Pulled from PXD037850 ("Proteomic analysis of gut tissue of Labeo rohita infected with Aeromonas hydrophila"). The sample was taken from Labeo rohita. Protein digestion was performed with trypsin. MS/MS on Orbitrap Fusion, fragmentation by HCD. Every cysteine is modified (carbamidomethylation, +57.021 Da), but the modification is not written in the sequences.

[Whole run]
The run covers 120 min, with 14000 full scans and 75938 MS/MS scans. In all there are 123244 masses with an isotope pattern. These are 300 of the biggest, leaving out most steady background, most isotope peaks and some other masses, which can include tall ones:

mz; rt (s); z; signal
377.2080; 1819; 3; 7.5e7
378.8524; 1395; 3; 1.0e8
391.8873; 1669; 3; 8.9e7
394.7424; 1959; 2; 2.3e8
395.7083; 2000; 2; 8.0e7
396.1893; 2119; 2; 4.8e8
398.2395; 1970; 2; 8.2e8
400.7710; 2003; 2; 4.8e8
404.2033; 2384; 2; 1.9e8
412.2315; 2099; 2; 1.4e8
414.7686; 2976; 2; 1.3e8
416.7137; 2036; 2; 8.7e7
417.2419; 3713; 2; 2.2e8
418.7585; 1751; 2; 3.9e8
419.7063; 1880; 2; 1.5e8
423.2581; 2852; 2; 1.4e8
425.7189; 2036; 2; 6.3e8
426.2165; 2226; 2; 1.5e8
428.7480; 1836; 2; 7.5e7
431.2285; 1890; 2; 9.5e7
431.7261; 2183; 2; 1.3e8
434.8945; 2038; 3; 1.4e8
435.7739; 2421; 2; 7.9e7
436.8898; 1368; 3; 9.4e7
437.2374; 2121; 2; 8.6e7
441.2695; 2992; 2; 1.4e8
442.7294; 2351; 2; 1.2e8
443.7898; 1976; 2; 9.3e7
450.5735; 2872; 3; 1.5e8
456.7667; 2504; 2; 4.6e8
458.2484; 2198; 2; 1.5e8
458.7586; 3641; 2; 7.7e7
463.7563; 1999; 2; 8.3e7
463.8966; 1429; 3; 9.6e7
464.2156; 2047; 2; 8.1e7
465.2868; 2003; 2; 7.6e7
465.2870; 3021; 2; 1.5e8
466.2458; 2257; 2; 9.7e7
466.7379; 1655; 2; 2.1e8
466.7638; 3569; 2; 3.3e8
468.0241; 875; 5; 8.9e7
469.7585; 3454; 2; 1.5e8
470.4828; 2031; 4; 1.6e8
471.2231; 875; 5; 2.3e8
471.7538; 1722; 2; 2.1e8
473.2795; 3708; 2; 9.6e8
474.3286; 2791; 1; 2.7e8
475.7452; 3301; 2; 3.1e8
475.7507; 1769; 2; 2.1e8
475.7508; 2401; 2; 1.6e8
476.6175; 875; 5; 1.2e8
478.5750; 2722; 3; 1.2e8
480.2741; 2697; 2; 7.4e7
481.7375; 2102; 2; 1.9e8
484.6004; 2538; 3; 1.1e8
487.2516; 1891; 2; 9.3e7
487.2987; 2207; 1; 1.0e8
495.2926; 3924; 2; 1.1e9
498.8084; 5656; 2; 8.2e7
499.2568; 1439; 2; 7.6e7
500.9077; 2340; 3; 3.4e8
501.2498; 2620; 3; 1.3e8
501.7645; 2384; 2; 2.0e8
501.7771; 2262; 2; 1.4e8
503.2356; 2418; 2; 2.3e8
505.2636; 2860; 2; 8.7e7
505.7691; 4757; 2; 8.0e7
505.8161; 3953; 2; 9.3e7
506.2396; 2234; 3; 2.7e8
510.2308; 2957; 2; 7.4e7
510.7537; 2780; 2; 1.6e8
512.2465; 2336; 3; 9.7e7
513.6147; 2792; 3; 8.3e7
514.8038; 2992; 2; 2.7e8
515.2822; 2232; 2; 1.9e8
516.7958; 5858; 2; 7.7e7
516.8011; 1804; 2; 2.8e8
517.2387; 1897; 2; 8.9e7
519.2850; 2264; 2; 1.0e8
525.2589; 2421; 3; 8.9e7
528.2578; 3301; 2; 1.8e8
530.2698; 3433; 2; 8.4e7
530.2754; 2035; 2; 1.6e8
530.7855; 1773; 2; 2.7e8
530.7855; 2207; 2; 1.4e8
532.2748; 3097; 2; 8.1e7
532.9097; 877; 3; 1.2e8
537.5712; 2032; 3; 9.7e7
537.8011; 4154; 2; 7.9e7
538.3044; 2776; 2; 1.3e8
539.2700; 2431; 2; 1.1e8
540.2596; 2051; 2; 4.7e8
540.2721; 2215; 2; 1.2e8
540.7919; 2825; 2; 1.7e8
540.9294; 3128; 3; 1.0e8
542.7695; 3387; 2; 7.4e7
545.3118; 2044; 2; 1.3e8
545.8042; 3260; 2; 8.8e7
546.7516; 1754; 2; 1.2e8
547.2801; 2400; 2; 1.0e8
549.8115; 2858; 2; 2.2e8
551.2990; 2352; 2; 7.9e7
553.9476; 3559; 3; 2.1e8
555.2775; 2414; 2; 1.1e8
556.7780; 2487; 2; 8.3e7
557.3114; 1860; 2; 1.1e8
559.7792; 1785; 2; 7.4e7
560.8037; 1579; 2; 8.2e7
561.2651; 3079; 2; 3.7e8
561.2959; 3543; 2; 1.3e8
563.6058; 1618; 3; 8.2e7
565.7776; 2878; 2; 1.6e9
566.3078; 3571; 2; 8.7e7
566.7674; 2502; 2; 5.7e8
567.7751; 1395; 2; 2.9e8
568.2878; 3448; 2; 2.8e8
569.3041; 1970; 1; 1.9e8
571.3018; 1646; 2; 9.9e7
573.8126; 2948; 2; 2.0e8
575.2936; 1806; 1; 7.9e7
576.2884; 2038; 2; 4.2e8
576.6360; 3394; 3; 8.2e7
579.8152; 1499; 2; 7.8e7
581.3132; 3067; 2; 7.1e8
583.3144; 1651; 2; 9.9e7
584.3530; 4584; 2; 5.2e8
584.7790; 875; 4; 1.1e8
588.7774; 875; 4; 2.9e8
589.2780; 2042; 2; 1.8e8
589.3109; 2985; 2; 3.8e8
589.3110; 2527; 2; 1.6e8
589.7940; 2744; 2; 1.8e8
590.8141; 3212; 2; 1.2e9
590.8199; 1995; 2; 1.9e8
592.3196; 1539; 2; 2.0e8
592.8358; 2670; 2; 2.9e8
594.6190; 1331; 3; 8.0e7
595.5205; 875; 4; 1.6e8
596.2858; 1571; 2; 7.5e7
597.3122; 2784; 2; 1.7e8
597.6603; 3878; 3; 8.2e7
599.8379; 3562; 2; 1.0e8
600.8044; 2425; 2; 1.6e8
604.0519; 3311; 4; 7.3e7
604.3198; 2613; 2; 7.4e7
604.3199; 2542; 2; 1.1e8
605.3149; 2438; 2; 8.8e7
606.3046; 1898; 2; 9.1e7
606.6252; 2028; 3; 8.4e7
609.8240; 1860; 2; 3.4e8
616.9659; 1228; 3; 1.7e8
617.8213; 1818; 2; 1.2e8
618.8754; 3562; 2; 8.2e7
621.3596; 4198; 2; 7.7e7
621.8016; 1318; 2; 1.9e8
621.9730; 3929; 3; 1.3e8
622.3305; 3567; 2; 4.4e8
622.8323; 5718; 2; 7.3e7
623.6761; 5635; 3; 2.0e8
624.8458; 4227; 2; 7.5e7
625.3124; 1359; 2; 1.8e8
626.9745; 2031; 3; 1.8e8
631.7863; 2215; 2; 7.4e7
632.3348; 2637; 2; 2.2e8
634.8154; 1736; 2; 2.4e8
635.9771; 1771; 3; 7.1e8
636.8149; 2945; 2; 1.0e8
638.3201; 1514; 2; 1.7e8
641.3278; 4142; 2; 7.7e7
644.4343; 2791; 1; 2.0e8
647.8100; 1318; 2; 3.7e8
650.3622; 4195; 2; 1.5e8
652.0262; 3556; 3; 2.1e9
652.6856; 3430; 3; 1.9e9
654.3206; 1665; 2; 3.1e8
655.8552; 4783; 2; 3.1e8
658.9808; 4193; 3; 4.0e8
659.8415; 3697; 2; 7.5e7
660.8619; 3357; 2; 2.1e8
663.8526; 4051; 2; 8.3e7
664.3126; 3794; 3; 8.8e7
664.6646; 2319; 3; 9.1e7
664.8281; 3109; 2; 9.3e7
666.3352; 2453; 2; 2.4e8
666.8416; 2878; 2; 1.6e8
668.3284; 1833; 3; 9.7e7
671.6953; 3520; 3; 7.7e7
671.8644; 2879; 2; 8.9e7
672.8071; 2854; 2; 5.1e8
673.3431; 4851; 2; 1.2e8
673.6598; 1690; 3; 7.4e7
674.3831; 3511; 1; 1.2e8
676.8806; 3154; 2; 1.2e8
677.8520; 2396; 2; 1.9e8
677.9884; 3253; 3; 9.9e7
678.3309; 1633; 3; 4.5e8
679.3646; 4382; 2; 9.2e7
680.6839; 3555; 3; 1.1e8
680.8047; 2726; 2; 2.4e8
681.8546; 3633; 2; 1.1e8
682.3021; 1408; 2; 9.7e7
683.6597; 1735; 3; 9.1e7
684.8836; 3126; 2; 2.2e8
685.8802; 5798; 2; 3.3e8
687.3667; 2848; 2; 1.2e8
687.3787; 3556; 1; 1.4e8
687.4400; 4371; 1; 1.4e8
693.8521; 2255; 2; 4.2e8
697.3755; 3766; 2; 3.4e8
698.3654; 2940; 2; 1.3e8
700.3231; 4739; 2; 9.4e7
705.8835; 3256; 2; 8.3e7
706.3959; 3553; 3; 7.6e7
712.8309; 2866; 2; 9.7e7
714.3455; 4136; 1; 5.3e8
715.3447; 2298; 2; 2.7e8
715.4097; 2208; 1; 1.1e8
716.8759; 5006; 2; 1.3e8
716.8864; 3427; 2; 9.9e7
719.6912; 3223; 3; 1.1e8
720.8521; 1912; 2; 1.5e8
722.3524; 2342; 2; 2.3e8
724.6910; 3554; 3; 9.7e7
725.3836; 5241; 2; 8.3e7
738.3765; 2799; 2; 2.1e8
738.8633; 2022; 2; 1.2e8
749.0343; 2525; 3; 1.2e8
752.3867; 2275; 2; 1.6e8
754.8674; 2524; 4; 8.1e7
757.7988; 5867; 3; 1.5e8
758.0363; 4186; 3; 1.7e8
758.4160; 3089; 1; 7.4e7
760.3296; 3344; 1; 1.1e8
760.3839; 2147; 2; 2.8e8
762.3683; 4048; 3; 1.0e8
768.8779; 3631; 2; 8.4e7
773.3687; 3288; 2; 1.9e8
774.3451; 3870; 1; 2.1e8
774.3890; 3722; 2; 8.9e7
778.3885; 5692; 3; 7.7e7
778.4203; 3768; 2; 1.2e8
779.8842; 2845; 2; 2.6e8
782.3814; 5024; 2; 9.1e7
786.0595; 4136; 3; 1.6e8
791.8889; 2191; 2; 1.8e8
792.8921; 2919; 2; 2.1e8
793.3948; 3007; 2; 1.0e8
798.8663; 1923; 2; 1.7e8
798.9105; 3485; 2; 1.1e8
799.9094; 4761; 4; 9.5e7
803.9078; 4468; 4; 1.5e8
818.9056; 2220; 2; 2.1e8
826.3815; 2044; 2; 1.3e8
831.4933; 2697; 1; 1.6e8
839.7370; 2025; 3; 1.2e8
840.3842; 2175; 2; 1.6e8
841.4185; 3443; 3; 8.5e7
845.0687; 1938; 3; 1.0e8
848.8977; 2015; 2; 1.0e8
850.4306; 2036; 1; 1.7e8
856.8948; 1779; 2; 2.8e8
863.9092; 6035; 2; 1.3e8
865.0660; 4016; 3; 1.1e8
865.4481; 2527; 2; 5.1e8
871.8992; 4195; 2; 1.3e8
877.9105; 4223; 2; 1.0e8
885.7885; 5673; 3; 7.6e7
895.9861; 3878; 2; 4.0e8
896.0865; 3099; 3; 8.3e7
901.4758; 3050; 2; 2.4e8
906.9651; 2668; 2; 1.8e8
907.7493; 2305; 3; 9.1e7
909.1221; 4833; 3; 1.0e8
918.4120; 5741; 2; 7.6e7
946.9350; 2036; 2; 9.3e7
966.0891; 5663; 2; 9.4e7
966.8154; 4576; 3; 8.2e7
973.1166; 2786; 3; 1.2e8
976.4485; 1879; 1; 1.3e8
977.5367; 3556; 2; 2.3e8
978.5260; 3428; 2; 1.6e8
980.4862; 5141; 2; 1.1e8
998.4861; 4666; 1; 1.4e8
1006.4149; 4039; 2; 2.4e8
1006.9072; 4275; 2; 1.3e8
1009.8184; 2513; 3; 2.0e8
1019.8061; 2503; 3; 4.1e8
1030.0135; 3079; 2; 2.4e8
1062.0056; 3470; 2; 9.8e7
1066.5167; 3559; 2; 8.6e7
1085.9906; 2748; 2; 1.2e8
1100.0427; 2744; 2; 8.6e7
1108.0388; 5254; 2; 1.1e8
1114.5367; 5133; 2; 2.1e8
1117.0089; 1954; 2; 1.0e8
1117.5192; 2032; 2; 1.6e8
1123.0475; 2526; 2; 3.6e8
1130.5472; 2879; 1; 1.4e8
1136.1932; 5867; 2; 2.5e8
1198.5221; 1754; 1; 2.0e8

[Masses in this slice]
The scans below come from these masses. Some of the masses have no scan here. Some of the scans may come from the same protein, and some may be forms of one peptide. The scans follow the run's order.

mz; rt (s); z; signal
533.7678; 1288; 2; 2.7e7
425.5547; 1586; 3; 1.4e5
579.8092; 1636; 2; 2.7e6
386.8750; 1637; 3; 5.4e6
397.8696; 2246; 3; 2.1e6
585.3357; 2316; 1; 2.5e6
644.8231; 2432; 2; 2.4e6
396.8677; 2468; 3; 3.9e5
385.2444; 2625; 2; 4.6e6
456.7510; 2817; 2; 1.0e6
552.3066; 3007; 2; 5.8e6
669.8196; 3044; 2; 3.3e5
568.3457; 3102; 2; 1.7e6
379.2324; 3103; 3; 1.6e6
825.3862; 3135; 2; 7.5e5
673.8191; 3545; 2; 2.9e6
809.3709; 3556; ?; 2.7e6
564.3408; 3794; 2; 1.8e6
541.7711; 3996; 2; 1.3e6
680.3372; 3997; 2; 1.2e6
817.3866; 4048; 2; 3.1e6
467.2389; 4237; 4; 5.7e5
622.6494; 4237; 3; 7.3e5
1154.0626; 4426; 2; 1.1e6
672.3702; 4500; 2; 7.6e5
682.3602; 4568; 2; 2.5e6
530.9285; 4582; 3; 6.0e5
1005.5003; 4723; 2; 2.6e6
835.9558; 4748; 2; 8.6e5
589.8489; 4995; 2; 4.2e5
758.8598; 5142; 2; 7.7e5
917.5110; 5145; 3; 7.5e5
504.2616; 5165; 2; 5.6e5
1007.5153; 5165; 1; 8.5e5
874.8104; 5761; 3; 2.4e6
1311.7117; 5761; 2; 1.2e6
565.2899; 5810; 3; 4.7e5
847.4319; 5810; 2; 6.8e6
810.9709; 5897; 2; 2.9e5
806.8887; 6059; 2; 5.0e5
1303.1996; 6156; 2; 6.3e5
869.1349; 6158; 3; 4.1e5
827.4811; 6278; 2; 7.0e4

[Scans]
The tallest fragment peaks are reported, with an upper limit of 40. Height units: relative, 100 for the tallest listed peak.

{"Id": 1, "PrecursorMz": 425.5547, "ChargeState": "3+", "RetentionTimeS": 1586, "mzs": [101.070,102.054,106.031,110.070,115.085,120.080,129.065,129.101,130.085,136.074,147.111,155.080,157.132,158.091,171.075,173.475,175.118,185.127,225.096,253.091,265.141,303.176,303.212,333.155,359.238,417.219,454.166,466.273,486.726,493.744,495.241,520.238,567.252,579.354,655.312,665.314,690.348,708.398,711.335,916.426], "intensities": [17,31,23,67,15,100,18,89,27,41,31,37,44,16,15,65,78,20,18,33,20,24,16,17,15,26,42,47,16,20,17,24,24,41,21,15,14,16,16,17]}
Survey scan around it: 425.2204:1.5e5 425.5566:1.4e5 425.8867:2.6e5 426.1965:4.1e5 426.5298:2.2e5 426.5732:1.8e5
Peak identities:
ion	m/z
Imm-E	102.054
Imm-H	110.070
Imm-Y	136.074
y1-NH3+	158.091
y1+	175.118
a2+	225.096
b2+	253.091
y2+	303.212
b4+	454.166
y3+	466.273
b8++	486.726
b5+	567.252
y4+	579.354
y5+	708.398
Best hit: HDSNLEIYKR [confident]
From: Coiled-coil domain-containing protein 134 (ROHU_036548, A0A498MTV9)

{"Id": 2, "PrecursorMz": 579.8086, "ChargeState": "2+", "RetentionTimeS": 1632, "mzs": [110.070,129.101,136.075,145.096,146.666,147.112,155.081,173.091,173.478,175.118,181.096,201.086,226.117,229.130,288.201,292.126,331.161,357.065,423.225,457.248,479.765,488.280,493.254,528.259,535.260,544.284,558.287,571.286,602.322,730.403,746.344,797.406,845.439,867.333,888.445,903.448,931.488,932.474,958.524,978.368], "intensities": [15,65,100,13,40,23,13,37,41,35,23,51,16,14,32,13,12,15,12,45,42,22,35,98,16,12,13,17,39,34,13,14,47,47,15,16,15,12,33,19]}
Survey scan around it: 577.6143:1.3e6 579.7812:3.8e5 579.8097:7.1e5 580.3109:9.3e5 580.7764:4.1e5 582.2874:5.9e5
Peak identities:
ion	m/z
a2+	173.091
y1+	175.118
b2+	201.086
y2+	288.201
y7++	423.225
y8++	479.765
y4+	488.280
y9++	544.284
precursor-NH3++	571.286
y5+	602.322
y7+	845.439
y8+	958.524
Best hit: AELDKNAELR [confident]
From: isocitrate dehydrogenase (NADP(+)) (ROHU_018757, A0A498N4I9)

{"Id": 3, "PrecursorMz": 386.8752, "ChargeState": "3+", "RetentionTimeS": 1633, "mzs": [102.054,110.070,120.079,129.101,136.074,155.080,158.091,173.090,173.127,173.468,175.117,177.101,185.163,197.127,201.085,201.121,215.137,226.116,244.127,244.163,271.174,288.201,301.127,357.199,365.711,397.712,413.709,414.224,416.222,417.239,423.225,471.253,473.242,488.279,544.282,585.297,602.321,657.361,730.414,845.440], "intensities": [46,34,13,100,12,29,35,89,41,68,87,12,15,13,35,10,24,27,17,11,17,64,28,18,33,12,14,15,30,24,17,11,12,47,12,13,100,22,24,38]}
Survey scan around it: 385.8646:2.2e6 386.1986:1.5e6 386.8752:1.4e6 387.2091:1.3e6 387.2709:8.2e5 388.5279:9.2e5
Same neutral mass as scan 2, at another charge and at about the same time. Recurring here: that scan's b2+, y1+, y2+, y4+, y5+, y7+, y7++ and y9++.
Peak identities:
ion	m/z
Imm-E	102.054
y1-NH3+	158.091
a2+	173.090
y1+	175.117
b2+	201.085
DK internal	244.127
y2-NH3+	271.174
y2+	288.201
y6-NH3++	357.199
y6++	365.711
y3+	417.239
y7++	423.225
y4-NH3+	471.253
y4+	488.279
y9++	544.282
y5-NH3+	585.297
y5+	602.321
y6+	730.414
y7+	845.440
Best hit: AELDKNAELR [confident]
From: isocitrate dehydrogenase (NADP(+)) (ROHU_018757, A0A498N4I9)

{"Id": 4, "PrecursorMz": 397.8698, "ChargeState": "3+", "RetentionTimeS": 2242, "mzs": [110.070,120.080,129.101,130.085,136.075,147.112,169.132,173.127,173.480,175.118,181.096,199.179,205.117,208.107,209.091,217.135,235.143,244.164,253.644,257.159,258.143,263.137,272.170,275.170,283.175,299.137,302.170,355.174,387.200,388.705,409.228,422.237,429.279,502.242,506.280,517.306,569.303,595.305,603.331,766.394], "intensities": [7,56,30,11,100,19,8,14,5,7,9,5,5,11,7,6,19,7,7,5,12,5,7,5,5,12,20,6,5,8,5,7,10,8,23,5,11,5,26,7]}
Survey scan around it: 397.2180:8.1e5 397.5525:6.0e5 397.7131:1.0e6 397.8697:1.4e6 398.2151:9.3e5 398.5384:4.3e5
Peak identities:
ion	m/z
Imm-H	110.070
Imm-Y	136.075
y1+	175.118
y3++	205.117
YV-CO internal	235.143
y4++	253.644
YV internal	263.137
y2+	272.170
a2+	299.137
y5++	302.170
y3+	409.228
y4+	506.280
y5+	603.331
y6+	766.394
Best hit: YYVYPPHPR [confident]
From: Cytochrome c oxidase subunit 4 (ROHU_022949, A0A498MUN5)

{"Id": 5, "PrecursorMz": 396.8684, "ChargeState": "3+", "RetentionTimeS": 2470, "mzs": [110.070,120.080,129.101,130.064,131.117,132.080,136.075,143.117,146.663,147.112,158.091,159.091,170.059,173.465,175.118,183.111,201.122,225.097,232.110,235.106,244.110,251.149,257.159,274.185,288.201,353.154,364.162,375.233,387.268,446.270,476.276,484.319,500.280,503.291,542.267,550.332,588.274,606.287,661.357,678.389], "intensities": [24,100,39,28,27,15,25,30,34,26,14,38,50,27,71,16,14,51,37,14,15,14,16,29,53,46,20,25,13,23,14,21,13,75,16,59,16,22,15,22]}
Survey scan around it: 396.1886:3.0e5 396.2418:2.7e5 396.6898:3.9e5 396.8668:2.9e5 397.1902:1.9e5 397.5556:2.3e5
Peak identities:
ion	m/z
Imm-H	110.070
Imm-F	120.080
y1-NH3+	158.091
Imm-W	159.091
y1+	175.118
TV-H2O internal	183.111
TV internal	201.122
b2+	225.097
y2-NH3+	257.159
y2+	274.185
b3+	353.154
y3+	375.233
y4+	446.270
y5+	503.291
Best hit: SHQWFGATVR [confident]
From: Integrin alpha-8 (ROHU_004970, A0A498NDJ2)

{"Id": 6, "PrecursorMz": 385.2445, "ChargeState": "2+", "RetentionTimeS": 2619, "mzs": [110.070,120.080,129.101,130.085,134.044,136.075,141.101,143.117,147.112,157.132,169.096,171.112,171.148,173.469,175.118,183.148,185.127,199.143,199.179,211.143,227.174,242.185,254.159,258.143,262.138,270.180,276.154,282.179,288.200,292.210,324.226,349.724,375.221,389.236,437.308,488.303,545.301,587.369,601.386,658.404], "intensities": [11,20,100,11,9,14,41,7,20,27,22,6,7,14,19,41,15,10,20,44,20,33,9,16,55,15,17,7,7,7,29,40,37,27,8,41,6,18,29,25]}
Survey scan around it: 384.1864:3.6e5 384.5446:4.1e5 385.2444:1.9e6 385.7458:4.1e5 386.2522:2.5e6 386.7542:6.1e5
Peak identities:
ion	m/z
y1+	134.044
a2+	141.101
b2+	169.096
y2+	262.138
b3+	282.179
PLI internal	324.226
y6++	349.724
y3+	375.221
PLIL internal	437.308
y4+	488.303
y5+	601.386
Best hit: APLILKD [confident]
From: protein deglycase (ROHU_010203, A0A498LYB8)

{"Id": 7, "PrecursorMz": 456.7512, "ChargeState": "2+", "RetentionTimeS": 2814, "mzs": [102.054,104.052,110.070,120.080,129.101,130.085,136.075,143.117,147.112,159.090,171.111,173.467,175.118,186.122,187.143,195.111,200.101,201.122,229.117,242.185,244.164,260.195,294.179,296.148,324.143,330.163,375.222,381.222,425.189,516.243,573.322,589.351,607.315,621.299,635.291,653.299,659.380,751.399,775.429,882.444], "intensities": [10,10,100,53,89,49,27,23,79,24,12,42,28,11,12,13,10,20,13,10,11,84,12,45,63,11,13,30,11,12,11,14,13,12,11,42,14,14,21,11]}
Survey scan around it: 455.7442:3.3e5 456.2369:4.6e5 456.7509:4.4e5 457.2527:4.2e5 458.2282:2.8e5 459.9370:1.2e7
Peak identities:
ion	m/z
Imm-H	110.070
y1-H2O+	129.101
y1-NH3+	130.085
y1+	147.112
Imm-W	159.090
ID-CO internal	201.122
ID internal	229.117
y2-H2O+	242.185
y2+	260.195
a2+	296.148
b2+	324.143
TID internal	330.163
y3+	375.222
b3+	425.189
WTID internal	516.243
y5+	589.351
b5-H2O+	635.291
b5+	653.299
y6+	775.429
Best hit: HWTIDLK [confident]
From: Peroxisomal multifunctional enzyme type 2 (ROHU_019218, A0A498NEL9)

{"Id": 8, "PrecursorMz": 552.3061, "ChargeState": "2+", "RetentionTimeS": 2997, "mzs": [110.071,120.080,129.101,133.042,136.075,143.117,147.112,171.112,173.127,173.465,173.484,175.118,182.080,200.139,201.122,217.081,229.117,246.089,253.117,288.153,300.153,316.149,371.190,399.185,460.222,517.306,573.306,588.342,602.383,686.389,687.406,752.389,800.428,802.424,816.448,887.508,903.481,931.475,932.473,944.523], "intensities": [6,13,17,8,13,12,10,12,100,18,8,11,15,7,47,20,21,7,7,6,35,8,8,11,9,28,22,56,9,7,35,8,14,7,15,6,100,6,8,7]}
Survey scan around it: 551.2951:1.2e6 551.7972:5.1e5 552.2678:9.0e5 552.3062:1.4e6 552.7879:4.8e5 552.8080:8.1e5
Peak identities:
ion	m/z
a2+	173.127
y1+	175.118
b2+	201.122
SE internal	217.081
EV internal	229.117
b3+	288.153
EVA internal	300.153
SEV internal	316.149
b4-H2O+	399.185
y5+	517.306
y6+	588.342
y7+	687.406
y8+	816.448
y9+	903.481
Best hit: SISEVAGLTAR [confident]
From: Vinculin (ROHU_002322, A0A498NZL4)
Probably mixed in: VAMNILNNGR [z=2] - b2+ 171.112, y4+ 460.222, y5+ 573.306, y6+ 686.389, y7+ 800.428, y8+ 931.475

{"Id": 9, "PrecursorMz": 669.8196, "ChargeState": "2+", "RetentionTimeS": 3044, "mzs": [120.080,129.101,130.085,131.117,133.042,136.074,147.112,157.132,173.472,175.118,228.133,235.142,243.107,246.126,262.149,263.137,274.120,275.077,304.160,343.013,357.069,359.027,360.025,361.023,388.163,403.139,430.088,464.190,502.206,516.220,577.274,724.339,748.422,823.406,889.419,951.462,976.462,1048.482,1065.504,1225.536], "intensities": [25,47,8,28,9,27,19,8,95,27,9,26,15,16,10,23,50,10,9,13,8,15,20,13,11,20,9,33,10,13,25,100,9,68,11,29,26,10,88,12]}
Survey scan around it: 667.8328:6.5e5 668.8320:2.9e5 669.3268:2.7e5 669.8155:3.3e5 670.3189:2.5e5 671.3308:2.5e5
Peak identities:
ion	m/z
Imm-F	120.080
Imm-C(cam)	133.042
y1+	175.118
QV internal	228.133
NQ internal	243.107
a2+	246.126
b2+	274.120
CN internal	275.077
y2+	304.160
b3+	388.163
CNQ internal	403.139
y3+	464.190
CNQV internal	502.206
b4+	516.220
y4+	577.274
y5+	724.339
y6+	823.406
y7+	951.462
y8-NH3+	1048.482
y8+	1065.504
y9+	1225.536
Best hit: ICNQVFICER [confident]
From: Succinate--CoA ligase [ADP-forming] subunit beta, mitochondrial (SUCLA2, A0ABQ8MKT3)

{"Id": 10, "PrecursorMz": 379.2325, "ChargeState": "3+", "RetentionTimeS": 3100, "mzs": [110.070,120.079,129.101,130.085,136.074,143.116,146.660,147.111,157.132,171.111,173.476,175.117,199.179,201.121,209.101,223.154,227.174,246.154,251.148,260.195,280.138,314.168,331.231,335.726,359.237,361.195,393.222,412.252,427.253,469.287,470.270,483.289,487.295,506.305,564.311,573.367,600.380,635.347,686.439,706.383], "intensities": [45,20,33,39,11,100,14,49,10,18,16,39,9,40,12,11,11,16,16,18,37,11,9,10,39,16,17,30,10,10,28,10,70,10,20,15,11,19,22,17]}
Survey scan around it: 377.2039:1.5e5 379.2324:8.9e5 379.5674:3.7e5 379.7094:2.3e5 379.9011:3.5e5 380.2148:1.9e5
Peak identities:
ion	m/z
Imm-H	110.070
y1-H2O+	129.101
y1-NH3+	130.085
a2+	143.116
y1+	147.111
b2+	171.111
y2+	260.195
AAH internal	280.138
LEA internal	314.168
y3+	331.231
AAHL internal	393.222
y7++	412.252
LLEA internal	427.253
y9++	483.289
y6+	686.439
Best hit: AVAAHLLEAIK [confident]
From: Vinculin (ROHU_002322, A0A498NZL4)

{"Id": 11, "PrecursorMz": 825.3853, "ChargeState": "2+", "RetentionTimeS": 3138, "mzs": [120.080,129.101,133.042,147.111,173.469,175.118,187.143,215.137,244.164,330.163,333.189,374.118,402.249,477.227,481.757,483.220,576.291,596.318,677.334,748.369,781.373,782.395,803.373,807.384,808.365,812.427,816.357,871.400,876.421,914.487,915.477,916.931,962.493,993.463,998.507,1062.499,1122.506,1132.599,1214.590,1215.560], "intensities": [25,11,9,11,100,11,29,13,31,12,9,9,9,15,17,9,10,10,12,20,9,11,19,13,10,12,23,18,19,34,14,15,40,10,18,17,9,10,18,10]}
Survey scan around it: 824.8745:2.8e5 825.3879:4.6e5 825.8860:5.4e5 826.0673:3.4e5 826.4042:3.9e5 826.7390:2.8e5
Peak identities:
ion	m/z
y1+	175.118
a2+	187.143
b2+	215.137
b3+	330.163
DEE internal	374.118
y3+	402.249
y5+	677.334
y6+	748.369
y7-CH4SO+	812.427
precursor-H2O++	816.357
y7+	876.421
y8-CH4SO+	998.507
y8+	1062.499
Best hit: TLDEEWQAM[+15.9949]QVQR [confident]
From: Cytochrome c oxidase subunit 4 (ROHU_022949, A0A498MUN5)

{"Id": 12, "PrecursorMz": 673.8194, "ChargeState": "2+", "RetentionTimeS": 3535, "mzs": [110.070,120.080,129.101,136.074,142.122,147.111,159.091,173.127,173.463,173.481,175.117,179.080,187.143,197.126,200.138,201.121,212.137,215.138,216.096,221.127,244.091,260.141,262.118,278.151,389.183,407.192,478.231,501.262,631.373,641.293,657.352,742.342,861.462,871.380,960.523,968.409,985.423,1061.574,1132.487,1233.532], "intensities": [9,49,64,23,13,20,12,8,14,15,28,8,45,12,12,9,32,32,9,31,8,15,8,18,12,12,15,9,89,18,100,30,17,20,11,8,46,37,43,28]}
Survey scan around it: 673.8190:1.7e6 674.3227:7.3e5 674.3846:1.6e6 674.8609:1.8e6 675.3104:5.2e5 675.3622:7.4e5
Peak identities:
ion	m/z
Imm-F	120.080
y1-H2O+	129.101
Imm-Y	136.074
y1+	147.111
a2+	187.143
b2-H2O+	197.126
b2+	215.138
NE-CO internal	216.096
NE internal	244.091
y2-H2O+	260.141
FN internal	262.118
y2+	278.151
y3-H2O+	389.183
y3+	407.192
y4+	478.231
y5+	641.293
y6+	742.342
y7+	871.380
y8+	985.423
y9+	1132.487
y10+	1233.532
Best hit: ITFNETYAEMK [confident]
From: Cytochrome c oxidase subunit 4 (ROHU_022949, A0A498MUN5)

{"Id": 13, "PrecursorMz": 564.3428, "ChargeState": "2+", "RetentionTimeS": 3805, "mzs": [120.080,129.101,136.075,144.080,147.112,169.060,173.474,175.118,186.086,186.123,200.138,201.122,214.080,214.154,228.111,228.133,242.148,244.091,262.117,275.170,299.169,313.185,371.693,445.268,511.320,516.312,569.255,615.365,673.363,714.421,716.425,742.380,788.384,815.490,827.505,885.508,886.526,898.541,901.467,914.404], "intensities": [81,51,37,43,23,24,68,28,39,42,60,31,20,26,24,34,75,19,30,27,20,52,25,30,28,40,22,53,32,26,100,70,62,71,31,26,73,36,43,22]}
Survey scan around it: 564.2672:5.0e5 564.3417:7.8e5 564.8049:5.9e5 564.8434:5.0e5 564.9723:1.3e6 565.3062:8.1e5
Peak identities:
ion	m/z
y1-H2O+	129.101
y1+	147.112
y2-H2O+	186.123
a3+	214.154
VAG internal	228.133
b3+	242.148
y3+	275.170
GLAG internal	299.169
b4+	313.185
y5+	445.268
y6+	516.312
y8+	716.425
y9+	815.490
y10+	886.526
Best hit: AGIAVTVAGLAGK [confident]
From: protein deglycase (ROHU_010203, A0A498LYB8)

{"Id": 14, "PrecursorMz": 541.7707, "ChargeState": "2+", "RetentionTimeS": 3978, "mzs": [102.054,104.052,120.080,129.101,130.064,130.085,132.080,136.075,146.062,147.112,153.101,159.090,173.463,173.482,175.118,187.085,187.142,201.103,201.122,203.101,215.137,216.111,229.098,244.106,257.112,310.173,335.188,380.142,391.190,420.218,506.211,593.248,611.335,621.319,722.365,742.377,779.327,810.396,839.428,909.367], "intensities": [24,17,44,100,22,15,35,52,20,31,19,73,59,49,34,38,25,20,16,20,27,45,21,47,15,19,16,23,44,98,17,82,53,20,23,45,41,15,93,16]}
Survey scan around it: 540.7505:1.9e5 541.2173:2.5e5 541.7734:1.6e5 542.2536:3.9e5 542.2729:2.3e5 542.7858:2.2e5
Peak identities:
ion	m/z
Imm-M	104.052
y1-H2O+	129.101
y1-NH3+	130.085
Imm-Y	136.075
y1+	147.112
Imm-W	159.090
a2+	216.111
b2+	244.106
y3+	335.188
y7++	420.218
y5+	611.335
y6+	742.377
y7+	839.428
Best hit: GWPMYLSTK [confident]
From: isocitrate dehydrogenase (NADP(+)) (ROHU_018757, A0A498N4I9)

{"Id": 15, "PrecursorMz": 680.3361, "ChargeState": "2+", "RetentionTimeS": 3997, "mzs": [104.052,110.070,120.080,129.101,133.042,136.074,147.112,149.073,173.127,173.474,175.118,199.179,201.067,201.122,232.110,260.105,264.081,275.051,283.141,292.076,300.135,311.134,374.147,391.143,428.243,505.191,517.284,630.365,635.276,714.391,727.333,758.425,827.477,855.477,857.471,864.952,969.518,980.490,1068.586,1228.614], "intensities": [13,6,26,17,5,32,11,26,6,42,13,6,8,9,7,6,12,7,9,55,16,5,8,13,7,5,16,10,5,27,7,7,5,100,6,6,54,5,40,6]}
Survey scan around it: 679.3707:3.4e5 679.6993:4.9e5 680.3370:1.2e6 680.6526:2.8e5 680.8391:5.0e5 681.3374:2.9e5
Peak identities:
ion	m/z
Imm-M	104.052
Imm-C(cam)	133.042
y1+	175.118
CV-CO internal	232.110
CV internal	260.105
a2+	264.081
b2+	292.076
CVN internal	374.147
b3+	391.143
y7++	428.243
b4+	505.191
y4+	517.284
y5+	630.365
y6+	758.425
y7+	855.477
y8+	969.518
y9+	1068.586
y10+	1228.614
Best hit: MCVNPQLGWVR [confident]
From: C-C motif chemokine (ROHU_027003, A0A498MBY5)

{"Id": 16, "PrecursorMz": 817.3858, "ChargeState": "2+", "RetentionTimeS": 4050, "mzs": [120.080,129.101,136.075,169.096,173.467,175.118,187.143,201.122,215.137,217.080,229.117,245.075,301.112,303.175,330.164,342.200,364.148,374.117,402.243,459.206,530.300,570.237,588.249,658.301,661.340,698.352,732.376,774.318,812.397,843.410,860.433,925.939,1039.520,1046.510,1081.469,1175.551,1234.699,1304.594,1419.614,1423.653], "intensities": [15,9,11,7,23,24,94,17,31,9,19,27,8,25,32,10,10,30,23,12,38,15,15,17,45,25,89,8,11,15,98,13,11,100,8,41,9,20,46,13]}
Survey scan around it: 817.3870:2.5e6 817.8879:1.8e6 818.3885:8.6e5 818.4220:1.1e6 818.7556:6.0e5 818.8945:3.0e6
Compared with scan 11, the neutral mass is about 16.00 Da lighter. Shared peaks include scan 11's b2+, b3+, y1+ and y3+. Moved by the same mass: scan 11's y5+ to 661.340, y6+ to 732.376, y7+ to 860.433, y8+ to 1046.510.
Peak identities:
ion	m/z
y1+	175.118
a2+	187.143
LD-CO internal	201.122
b2+	215.137
DE-CO internal	217.080
LD internal	229.117
DE internal	245.075
y2+	303.175
b3+	330.164
DEE internal	374.117
y3+	402.243
b4+	459.206
y4+	530.300
b5-H2O+	570.237
b5+	588.249
y5+	661.340
y6+	732.376
b6+	774.318
y7-NH3+	843.410
y7+	860.433
y8+	1046.510
y9+	1175.551
y10+	1304.594
y11+	1419.614
Best hit: TLDEEWQAMQVQR [confident]
From: Cytochrome c oxidase subunit 4 (ROHU_022949, A0A498MUN5)

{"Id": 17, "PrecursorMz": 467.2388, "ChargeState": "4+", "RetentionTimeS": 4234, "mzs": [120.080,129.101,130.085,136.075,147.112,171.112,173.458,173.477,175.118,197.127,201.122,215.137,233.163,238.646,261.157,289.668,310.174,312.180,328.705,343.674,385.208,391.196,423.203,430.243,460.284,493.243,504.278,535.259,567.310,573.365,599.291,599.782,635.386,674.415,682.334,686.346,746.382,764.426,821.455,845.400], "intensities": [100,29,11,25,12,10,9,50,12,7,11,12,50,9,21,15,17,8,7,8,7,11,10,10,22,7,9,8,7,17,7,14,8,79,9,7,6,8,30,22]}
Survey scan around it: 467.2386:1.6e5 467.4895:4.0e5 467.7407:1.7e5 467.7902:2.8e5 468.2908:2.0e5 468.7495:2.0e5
Peak identities:
ion	m/z
Imm-F	120.080
y1-H2O+	129.101
y1-NH3+	130.085
Imm-Y	136.075
y1+	147.112
y2+	310.174
b3+	391.196
y6++	423.203
b4+	504.278
y8-H2O++	535.259
y4+	567.310
y9-H2O++	599.291
y9-NH3++	599.782
y5+	682.334
y6+	845.400
Best hit: FKDIFQEIYDKEYK [confident]
From: isocitrate dehydrogenase (NADP(+)) (ROHU_018757, A0A498N4I9)

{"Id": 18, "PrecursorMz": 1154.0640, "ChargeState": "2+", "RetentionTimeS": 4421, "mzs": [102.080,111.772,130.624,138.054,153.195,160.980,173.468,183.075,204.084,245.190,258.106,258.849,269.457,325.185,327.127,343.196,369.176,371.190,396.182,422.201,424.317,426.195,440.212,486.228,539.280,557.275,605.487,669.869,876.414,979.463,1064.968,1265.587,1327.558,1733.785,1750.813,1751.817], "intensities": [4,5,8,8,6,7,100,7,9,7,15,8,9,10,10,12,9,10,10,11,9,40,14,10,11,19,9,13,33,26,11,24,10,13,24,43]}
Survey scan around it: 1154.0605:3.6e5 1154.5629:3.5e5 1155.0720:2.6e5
Peak identities:
ion	m/z
b2-H2O+	183.075
b3+	258.106
a4+	343.196
b4+	371.190
b5-H2O+	440.212
b6-H2O+	539.280
y9+	979.463
y12+	1265.587
y17-NH3+	1733.785
y17+	1750.813
y17+ isotope	1751.817
Best hit: EAGISVPTGMVANTPDEAYSVAK [tentative]
From: Succinate--CoA ligase [ADP-forming] subunit beta, mitochondrial (SUCLA2, A0ABQ8MKT3), if the peptide is right

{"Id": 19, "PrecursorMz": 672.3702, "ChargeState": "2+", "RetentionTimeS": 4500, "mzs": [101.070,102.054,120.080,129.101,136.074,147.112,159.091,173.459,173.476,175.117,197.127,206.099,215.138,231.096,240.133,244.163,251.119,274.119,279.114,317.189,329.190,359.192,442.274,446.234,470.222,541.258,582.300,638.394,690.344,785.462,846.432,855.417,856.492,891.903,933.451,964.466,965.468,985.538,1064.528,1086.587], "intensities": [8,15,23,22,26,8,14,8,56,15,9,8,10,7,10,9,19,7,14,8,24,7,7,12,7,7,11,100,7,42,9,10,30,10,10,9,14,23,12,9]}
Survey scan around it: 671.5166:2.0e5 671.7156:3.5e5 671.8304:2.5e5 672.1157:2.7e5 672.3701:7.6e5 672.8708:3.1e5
Peak identities:
ion	m/z
Imm-E	102.054
Imm-F	120.080
y1+	175.117
PV internal	197.127
LT internal	215.138
TE internal	231.096
b3-H2O+	240.133
y3+	329.190
b4+	359.192
y4+	442.274
b5-H2O+	470.222
b6-H2O+	541.258
y6+	638.394
y7+	785.462
y8+	856.492
y9+	985.538
y10+	1086.587
Best hit: GSLTEAFPVLPGR [confident]
From: Tripeptidyl-peptidase 2 (ROHU_037048, A0A498M7L0)

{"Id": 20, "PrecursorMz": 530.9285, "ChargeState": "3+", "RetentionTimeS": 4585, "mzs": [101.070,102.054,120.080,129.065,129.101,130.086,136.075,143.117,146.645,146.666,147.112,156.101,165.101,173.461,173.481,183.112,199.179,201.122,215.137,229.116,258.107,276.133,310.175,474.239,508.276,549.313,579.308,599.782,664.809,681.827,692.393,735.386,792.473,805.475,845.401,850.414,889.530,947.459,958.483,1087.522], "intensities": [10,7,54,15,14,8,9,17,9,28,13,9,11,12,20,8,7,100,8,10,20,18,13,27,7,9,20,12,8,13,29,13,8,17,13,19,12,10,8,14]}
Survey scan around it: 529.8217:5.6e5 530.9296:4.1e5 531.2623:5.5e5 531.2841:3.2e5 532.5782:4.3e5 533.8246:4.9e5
Relative to scan 17, this peptide measures about 275.16 Da lighter. The peaks in common include scan 17's y1+, y2+ and y6+. Moved by the same mass: that scan's b4+ to 229.116 (b2+ here).
Peak identities:
ion	m/z
Imm-Q	101.070
Imm-E	102.054
Imm-F	120.080
y1-H2O+	129.101
y1-NH3+	130.086
Imm-Y	136.075
y1+	147.112
a2+	201.122
b2+	229.116
QE internal	258.107
FQ internal	276.133
y2+	310.175
y9-NH3++	599.782
y10++	681.827
y6+	845.401
y7+	958.483
y8+	1087.522
Best hit: DIFQEIYDKEYK [confident]
From: isocitrate dehydrogenase (NADP(+)) (ROHU_018757, A0A498N4I9)

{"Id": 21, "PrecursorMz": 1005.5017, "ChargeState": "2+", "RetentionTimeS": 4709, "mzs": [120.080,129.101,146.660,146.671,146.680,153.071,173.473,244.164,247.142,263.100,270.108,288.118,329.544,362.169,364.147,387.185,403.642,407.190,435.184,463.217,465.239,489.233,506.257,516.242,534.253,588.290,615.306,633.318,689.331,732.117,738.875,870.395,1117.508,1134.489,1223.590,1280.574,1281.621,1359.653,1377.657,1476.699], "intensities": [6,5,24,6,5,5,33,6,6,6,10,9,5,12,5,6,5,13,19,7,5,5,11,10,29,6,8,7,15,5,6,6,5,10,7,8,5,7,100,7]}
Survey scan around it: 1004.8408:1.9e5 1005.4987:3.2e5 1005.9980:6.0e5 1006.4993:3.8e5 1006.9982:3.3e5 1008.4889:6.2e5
Peak identities:
ion	m/z
Imm-F	120.080
y1-H2O+	129.101
y2+	244.164
FV internal	247.142
DF internal	263.100
b3-H2O+	270.108
b3+	288.118
DFV internal	362.169
TDF internal	364.147
GTVE internal	387.185
a4+	407.190
b4+	435.184
TDFV internal	463.217
a5+	506.257
b5-H2O+	516.242
b5+	534.253
b6-H2O+	615.306
b6+	633.318
y13++	689.331
y14++	738.875
y11+	1223.590
y13-H2O+	1359.653
y13+	1377.657
Best hit: ATDFVVPGPGTVEMTYTPK [fairly confident]
From: isocitrate dehydrogenase (NADP(+)) (ROHU_018757, A0A498N4I9)

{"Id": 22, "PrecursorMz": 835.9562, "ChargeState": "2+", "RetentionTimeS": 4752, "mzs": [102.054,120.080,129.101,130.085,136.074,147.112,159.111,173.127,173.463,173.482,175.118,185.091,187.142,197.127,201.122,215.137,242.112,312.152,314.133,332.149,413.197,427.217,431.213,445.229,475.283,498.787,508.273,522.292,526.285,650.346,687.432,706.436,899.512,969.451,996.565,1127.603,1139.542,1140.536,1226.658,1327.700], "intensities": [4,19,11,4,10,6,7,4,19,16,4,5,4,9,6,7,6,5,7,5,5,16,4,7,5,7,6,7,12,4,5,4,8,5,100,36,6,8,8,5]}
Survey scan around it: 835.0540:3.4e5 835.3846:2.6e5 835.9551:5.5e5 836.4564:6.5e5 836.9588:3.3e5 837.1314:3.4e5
Peak identities:
ion	m/z
Imm-E	102.054
y1-H2O+	129.101
y1-NH3+	130.085
y1+	147.112
TV-CO internal	173.127
a2+	187.142
b2-H2O+	197.127
TV internal	201.122
b2+	215.137
b4-H2O+	427.217
TETV internal	431.213
b4+	445.229
y4+	475.283
y9++	498.787
b5-H2O+	526.285
PPDLVQ internal	650.346
y6+	687.432
y8+	899.512
y9+	996.565
y10+	1127.603
y11+	1226.658
Best hit: LTETVMPPDLVQSLK [confident]
From: Peroxisomal multifunctional enzyme type 2 (ROHU_019218, A0A498NEL9)

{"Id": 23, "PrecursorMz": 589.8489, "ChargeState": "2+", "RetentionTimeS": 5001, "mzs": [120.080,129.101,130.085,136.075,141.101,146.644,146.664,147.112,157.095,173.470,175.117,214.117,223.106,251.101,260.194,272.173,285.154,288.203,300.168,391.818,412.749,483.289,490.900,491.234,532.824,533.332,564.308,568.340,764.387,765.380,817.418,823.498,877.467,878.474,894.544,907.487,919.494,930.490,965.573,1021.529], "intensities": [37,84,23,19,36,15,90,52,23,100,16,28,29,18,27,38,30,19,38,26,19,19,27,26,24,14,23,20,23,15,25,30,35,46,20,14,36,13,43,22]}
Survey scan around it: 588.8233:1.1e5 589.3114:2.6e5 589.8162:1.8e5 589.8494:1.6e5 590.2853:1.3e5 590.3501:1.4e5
Relative to scan 10, this peptide measures about 43.01 Da heavier. Recurring here: scan 10's y1+, y2+ and y9++. Shifted by that mass: scan 10's b2+ to 214.117.
Peak identities:
ion	m/z
y1-H2O+	129.101
y1-NH3+	130.085
y1+	147.112
b2+	214.117
y2+	260.194
b3+	285.154
y9++	483.289
y10++	532.824
y7+	823.498
b9+	919.494
y9+	965.573
Best hit: [+43.0058]-AVAAHLLEAIK [leaning]
From: Vinculin (ROHU_002322, A0A498NZL4), if the peptide is right

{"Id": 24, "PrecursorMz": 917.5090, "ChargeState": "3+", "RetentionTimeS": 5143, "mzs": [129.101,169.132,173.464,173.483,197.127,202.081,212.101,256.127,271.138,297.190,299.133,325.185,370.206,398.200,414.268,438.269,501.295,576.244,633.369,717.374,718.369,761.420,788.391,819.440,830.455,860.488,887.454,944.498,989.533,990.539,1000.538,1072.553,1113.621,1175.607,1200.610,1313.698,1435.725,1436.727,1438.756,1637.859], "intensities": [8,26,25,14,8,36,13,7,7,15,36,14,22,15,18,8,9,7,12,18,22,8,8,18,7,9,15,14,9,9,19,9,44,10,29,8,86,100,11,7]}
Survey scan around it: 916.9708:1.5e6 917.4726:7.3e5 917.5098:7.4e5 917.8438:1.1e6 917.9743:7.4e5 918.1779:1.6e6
Peak identities:
ion	m/z
y1-H2O+	129.101
PGG internal	212.101
SPA internal	256.127
LPGG internal	325.185
LGAQ internal	370.206
y4+	414.268
PGGLL internal	438.269
y5+	501.295
y7+	717.374
b7+	788.391
y17++	819.440
y8+	830.455
b8+	887.454
y9+	944.498
b9+	1000.538
y10+	1072.553
b10+	1113.621
y12+	1200.610
y13+	1313.698
y17+	1637.859
Best hit: KQGPYDVVLLPGGLLGAQNLSESPAVK [fairly confident]
From: protein deglycase (ROHU_010203, A0A498LYB8)

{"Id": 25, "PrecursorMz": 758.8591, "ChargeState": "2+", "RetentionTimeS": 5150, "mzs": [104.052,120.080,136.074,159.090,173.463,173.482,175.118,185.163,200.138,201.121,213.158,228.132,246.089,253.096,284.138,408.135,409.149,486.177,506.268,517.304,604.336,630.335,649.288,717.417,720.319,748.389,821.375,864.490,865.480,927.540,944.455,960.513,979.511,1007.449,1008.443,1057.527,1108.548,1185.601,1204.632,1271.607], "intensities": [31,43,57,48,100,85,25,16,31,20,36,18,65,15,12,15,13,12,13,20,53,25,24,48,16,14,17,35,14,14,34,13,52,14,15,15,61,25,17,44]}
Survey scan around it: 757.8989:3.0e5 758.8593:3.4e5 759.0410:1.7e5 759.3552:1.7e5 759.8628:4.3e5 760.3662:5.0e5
Peak identities:
ion	m/z
Imm-M	104.052
Imm-F	120.080
Imm-Y	136.074
y1+	175.118
LS internal	201.121
b2+	246.089
YED internal	408.135
b3+	409.149
y5+	517.304
y6+	604.336
y7+	717.417
y8+	864.490
y9+	979.511
y10+	1108.548
y11+	1271.607
Best hit: MNYEDFLSGAITR [confident]
From: Peflin (ROHU_020931, A0A498N3Q8)

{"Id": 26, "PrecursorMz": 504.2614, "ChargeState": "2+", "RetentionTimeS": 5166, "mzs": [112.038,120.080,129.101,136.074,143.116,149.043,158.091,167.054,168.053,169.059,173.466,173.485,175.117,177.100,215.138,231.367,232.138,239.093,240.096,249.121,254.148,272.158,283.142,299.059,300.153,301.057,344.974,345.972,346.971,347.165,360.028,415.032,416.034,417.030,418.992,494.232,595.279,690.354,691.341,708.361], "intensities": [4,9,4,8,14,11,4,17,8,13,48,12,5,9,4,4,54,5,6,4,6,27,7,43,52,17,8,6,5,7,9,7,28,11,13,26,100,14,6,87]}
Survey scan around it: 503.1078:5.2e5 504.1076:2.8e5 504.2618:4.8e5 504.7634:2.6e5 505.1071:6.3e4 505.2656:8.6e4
Peak identities:
ion	m/z
Imm-F	120.080
y1-NH3+	158.091
b2-H2O+	169.059
y1+	175.117
LT internal	215.138
y2+	232.138
TF internal	249.121
a3+	272.158
b3+	300.153
y3+	347.165
y4+	494.232
y5+	595.279
y6-H2O+	690.354
y6-NH3+	691.341
y6+	708.361
Best hit: [+42.0106]-SGLLTFDGR [confident]
From: Peroxisomal multifunctional enzyme type 2 (ROHU_019218, A0A498NEL9)

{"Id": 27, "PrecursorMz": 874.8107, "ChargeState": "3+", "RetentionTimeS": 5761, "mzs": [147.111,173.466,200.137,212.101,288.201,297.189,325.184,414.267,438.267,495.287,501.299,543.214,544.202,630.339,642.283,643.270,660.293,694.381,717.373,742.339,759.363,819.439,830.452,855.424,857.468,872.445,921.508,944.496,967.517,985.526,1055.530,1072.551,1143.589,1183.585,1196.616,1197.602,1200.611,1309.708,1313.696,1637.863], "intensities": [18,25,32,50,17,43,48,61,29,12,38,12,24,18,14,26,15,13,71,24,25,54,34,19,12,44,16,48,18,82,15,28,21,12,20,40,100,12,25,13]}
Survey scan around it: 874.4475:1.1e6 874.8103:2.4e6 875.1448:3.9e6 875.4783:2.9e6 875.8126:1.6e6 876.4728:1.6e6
Compared with scan 24, this peptide measures about 128.09 Da lighter. Shared peaks include that scan's y7+, y8+, y9+, y10+, y12+, y13+, y17+ and y17++. Moved by the same mass: scan 24's b7+ to 660.293 (b6+ here), b8+ to 759.363 (b7+ here), b9+ to 872.445 (b8+ here), b10+ to 985.526 (b9+ here).
Peak identities:
ion	m/z
y1+	147.111
PGG internal	212.101
LPGG internal	325.184
y4+	414.267
PGGLL internal	438.267
PGGLLG internal	495.287
y5+	501.299
b5-H2O+	543.214
b5-NH3+	544.202
y6+	630.339
b6-H2O+	642.283
b6-NH3+	643.270
b6+	660.293
y7+	717.373
b7-NH3+	742.339
b7+	759.363
y17++	819.439
y8+	830.452
b8-NH3+	855.424
b8+	872.445
y9+	944.496
b9-H2O+	967.517
b9+	985.526
y10-NH3+	1055.530
y10+	1072.551
y11+	1143.589
y12-NH3+	1183.585
b12+	1196.616
y12+	1200.611
b13+	1309.708
y13+	1313.696
y17+	1637.863
Best hit: QGPYDVVLLPGGLLGAQNLSESPAVK [confident]
From: protein deglycase (ROHU_010203, A0A498LYB8)

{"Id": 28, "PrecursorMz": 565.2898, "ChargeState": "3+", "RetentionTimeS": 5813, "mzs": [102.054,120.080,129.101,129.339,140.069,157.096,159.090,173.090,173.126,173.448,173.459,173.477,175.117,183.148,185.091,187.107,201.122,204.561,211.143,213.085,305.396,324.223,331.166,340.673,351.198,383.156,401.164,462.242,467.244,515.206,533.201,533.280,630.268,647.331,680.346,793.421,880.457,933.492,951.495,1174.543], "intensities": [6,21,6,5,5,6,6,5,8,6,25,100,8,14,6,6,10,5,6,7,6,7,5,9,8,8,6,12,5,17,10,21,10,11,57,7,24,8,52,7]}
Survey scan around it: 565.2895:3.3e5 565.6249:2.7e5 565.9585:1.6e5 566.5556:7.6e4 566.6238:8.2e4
Peak identities:
ion	m/z
a1+	102.054
Imm-F	120.080
Imm-W	159.090
SI-CO internal	173.126
y1+	175.117
PI-CO internal	183.148
SI internal	201.122
PI internal	211.143
b2-H2O+	213.085
y5++	340.673
b4-H2O+	401.164
y3+	462.242
y8-H2O++	467.244
b5-H2O+	515.206
y4+	533.280
b6+	630.268
y5+	680.346
y6+	793.421
y7+	880.457
y8-H2O+	933.492
y8+	951.495
Best hit: ETSTNPIASIFAWTR [confident]
From: isocitrate dehydrogenase (NADP(+)) (ROHU_018757, A0A498N4I9)

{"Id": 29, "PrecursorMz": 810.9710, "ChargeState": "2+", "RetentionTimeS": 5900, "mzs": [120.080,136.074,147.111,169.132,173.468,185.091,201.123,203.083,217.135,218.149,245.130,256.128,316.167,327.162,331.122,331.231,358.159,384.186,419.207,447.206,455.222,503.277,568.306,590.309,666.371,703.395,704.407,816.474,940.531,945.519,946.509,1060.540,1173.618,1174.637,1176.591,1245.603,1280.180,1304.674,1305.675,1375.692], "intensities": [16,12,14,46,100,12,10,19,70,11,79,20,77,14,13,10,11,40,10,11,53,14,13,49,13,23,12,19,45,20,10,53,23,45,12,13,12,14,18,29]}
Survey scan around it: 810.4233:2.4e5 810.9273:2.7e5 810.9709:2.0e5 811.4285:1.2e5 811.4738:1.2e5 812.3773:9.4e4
Peak identities:
ion	m/z
y1+	147.111
b2+	185.091
b3+	256.128
b4+	327.162
b5+	384.186
b6+	455.222
b7+	568.306
y10+	940.531
Best hit: [+42.0106]-AAAAGALLPGDGILIAGK [fairly confident]
From: Cyclin-L2 (H4Q32_030790, A0ABQ8LC46)

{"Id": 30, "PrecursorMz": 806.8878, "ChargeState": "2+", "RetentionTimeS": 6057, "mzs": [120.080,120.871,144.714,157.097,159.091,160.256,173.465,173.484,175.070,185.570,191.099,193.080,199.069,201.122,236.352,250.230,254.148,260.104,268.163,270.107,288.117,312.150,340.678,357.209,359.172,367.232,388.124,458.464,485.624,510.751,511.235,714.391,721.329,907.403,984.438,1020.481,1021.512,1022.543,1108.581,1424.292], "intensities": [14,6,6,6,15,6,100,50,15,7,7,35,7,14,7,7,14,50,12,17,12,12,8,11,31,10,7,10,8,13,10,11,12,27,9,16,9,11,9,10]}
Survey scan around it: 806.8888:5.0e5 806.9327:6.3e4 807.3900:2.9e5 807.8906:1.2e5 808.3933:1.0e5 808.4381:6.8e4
Peak identities: nothing assigned
Best hit: no peptide assigned

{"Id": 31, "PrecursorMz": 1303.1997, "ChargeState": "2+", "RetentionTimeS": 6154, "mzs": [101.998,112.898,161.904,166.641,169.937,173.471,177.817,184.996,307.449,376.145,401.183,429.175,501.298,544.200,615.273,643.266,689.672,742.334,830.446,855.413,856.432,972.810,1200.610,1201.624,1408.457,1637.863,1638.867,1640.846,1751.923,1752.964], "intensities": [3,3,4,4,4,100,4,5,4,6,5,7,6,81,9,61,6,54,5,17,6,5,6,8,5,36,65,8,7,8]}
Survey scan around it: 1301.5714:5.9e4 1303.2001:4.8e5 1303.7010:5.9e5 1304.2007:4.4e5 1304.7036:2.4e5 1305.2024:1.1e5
Relative to scan 27, the neutral mass is about 17.03 Da lighter. The peaks in common include that scan's y5+, y8+, y12+ and y17+. Shifted by that mass: scan 27's b6+ to 643.266, b7+ to 742.334, b8+ to 855.413.
Peak identities:
ion	m/z
PYD internal	376.145
b4+	429.175
y5+	501.298
b5+	544.200
a6+	615.273
b6+	643.266
b7+	742.334
y8+	830.446
b8+	855.413
y12+	1200.610
y17+	1637.863
y17+ isotope	1638.867
Best hit: [-17.0265]-QGPYDVVLLPGGLLGAQNLSESPAVK [fairly confident]
From: protein deglycase (ROHU_010203, A0A498LYB8)

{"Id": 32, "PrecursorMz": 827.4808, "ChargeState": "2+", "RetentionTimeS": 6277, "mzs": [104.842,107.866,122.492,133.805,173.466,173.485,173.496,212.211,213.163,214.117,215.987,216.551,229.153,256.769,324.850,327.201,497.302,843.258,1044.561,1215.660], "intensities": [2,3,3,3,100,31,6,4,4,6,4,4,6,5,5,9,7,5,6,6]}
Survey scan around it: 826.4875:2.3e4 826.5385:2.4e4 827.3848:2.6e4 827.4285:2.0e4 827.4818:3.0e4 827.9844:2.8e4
Peak identities:
ion	m/z
b2+	214.117
b3+	327.201
b5+	497.302
y10+	1044.561
Best hit: [+43.0058]-LGLLGLANTLAIEGQK [tentative]
From: Peroxisomal multifunctional enzyme type 2 (ROHU_019218, A0A498NEL9), if the peptide is right

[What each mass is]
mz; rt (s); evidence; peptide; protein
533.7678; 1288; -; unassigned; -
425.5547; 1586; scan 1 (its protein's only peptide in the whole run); HDSNLEIYKR; Coiled-coil domain-containing protein 134 (A0A498MTV9) (rests on one peptide)
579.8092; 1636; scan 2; AELDKNAELR; isocitrate dehydrogenase (NADP(+)) (A0A498N4I9)
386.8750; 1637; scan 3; AELDKNAELR; isocitrate dehydrogenase (NADP(+)) (A0A498N4I9)
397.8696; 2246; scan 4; YYVYPPHPR; Cytochrome c oxidase subunit 4 (A0A498MUN5)
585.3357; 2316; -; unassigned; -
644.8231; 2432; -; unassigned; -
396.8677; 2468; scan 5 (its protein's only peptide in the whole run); SHQWFGATVR; Integrin alpha-8 (A0A498NDJ2) (rests on one peptide)
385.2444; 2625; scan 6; APLILKD; protein deglycase (A0A498LYB8)
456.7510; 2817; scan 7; HWTIDLK; Peroxisomal multifunctional enzyme type 2 (A0A498NEL9)
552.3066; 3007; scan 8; SISEVAGLTAR; Vinculin (A0A498NZL4)
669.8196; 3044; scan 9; ICNQVFICER; SUCLA2
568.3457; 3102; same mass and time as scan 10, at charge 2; AVAAHLLEAIK; Vinculin (A0A498NZL4)
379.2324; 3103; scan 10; AVAAHLLEAIK; Vinculin (A0A498NZL4)
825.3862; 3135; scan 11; TLDEEWQAM[+15.9949]QVQR; Cytochrome c oxidase subunit 4 (A0A498MUN5)
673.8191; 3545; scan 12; ITFNETYAEMK; Cytochrome c oxidase subunit 4 (A0A498MUN5)
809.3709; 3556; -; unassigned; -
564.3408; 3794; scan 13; AGIAVTVAGLAGK; protein deglycase (A0A498LYB8)
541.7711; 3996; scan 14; GWPMYLSTK; isocitrate dehydrogenase (NADP(+)) (A0A498N4I9)
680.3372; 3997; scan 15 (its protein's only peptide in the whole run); MCVNPQLGWVR; C-C motif chemokine (A0A498MBY5) (rests on one peptide)
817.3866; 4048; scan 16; TLDEEWQAMQVQR; Cytochrome c oxidase subunit 4 (A0A498MUN5)
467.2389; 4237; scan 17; FKDIFQEIYDKEYK; isocitrate dehydrogenase (NADP(+)) (A0A498N4I9)
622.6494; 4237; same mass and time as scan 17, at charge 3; FKDIFQEIYDKEYK; isocitrate dehydrogenase (NADP(+)) (A0A498N4I9)
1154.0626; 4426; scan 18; EAGISVPTGMVANTPDEAYSVAK (uncertain); SUCLA2, if the peptide is right
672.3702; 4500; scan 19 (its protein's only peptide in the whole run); GSLTEAFPVLPGR; Tripeptidyl-peptidase 2 (A0A498M7L0) (rests on one peptide)
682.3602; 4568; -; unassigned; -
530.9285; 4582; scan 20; DIFQEIYDKEYK; isocitrate dehydrogenase (NADP(+)) (A0A498N4I9)
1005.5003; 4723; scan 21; ATDFVVPGPGTVEMTYTPK; isocitrate dehydrogenase (NADP(+)) (A0A498N4I9)
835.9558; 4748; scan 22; LTETVMPPDLVQSLK; Peroxisomal multifunctional enzyme type 2 (A0A498NEL9)
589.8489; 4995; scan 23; [+43.0058]-AVAAHLLEAIK (uncertain); Vinculin (A0A498NZL4), if the peptide is right
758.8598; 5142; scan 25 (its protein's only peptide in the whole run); MNYEDFLSGAITR; Peflin (A0A498N3Q8) (rests on one peptide)
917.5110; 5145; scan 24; KQGPYDVVLLPGGLLGAQNLSESPAVK; protein deglycase (A0A498LYB8)
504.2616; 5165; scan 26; [+42.0106]-SGLLTFDGR; Peroxisomal multifunctional enzyme type 2 (A0A498NEL9)
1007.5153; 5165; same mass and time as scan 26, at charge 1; [+42.0106]-SGLLTFDGR; Peroxisomal multifunctional enzyme type 2 (A0A498NEL9)
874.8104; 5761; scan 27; QGPYDVVLLPGGLLGAQNLSESPAVK; protein deglycase (A0A498LYB8)
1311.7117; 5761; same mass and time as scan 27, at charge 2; QGPYDVVLLPGGLLGAQNLSESPAVK; protein deglycase (A0A498LYB8)
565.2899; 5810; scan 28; ETSTNPIASIFAWTR; isocitrate dehydrogenase (NADP(+)) (A0A498N4I9)
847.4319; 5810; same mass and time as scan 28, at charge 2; ETSTNPIASIFAWTR; isocitrate dehydrogenase (NADP(+)) (A0A498N4I9)
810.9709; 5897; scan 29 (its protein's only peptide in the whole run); [+42.0106]-AAAAGALLPGDGILIAGK; Cyclin-L2 (A0ABQ8LC46) (rests on one peptide)
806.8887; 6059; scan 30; unassigned; -
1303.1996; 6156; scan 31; [-17.0265]-QGPYDVVLLPGGLLGAQNLSESPAVK; protein deglycase (A0A498LYB8)
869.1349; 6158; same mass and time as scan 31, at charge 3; [-17.0265]-QGPYDVVLLPGGLLGAQNLSESPAVK; protein deglycase (A0A498LYB8)
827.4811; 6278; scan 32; [+43.0058]-LGLLGLANTLAIEGQK (only a guess); Peroxisomal multifunctional enzyme type 2 (A0A498NEL9), if the peptide is right

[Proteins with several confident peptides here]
- Scans 2, 3, 14, 17, 20, 21 and 28: 6 peptides of isocitrate dehydrogenase (NADP(+)) (ROHU_018757, A0A498N4I9). These scans cover residues 165-183, 228-236, 247-260, 348-362 and 368-377 of its 1165 residues.
- Scans 4, 11, 12 and 16: 3 peptides of Cytochrome c oxidase subunit 4 (ROHU_022949, A0A498MUN5). These scans cover residues 93-103 and 132-153 of its 177 residues.
- Scans 6, 13, 24, 27 and 31: 4 peptides of protein deglycase (ROHU_010203, A0A498LYB8). These scans cover residues 148-160, 182-208 and 302-308 of its 308 residues.
- Scans 7, 22 and 26: 3 peptides of Peroxisomal multifunctional enzyme type 2 (ROHU_019218, A0A498NEL9). These scans cover residues 2-10, 180-194 and 609-615 of its 680 residues. Scan 32 may belong here too.
- Scans 8 and 10: 2 peptides of Vinculin (ROHU_002322, A0A498NZL4). These scans cover residues 434-444 and 571-581 of its 1066 residues. Scan 23 may belong here too.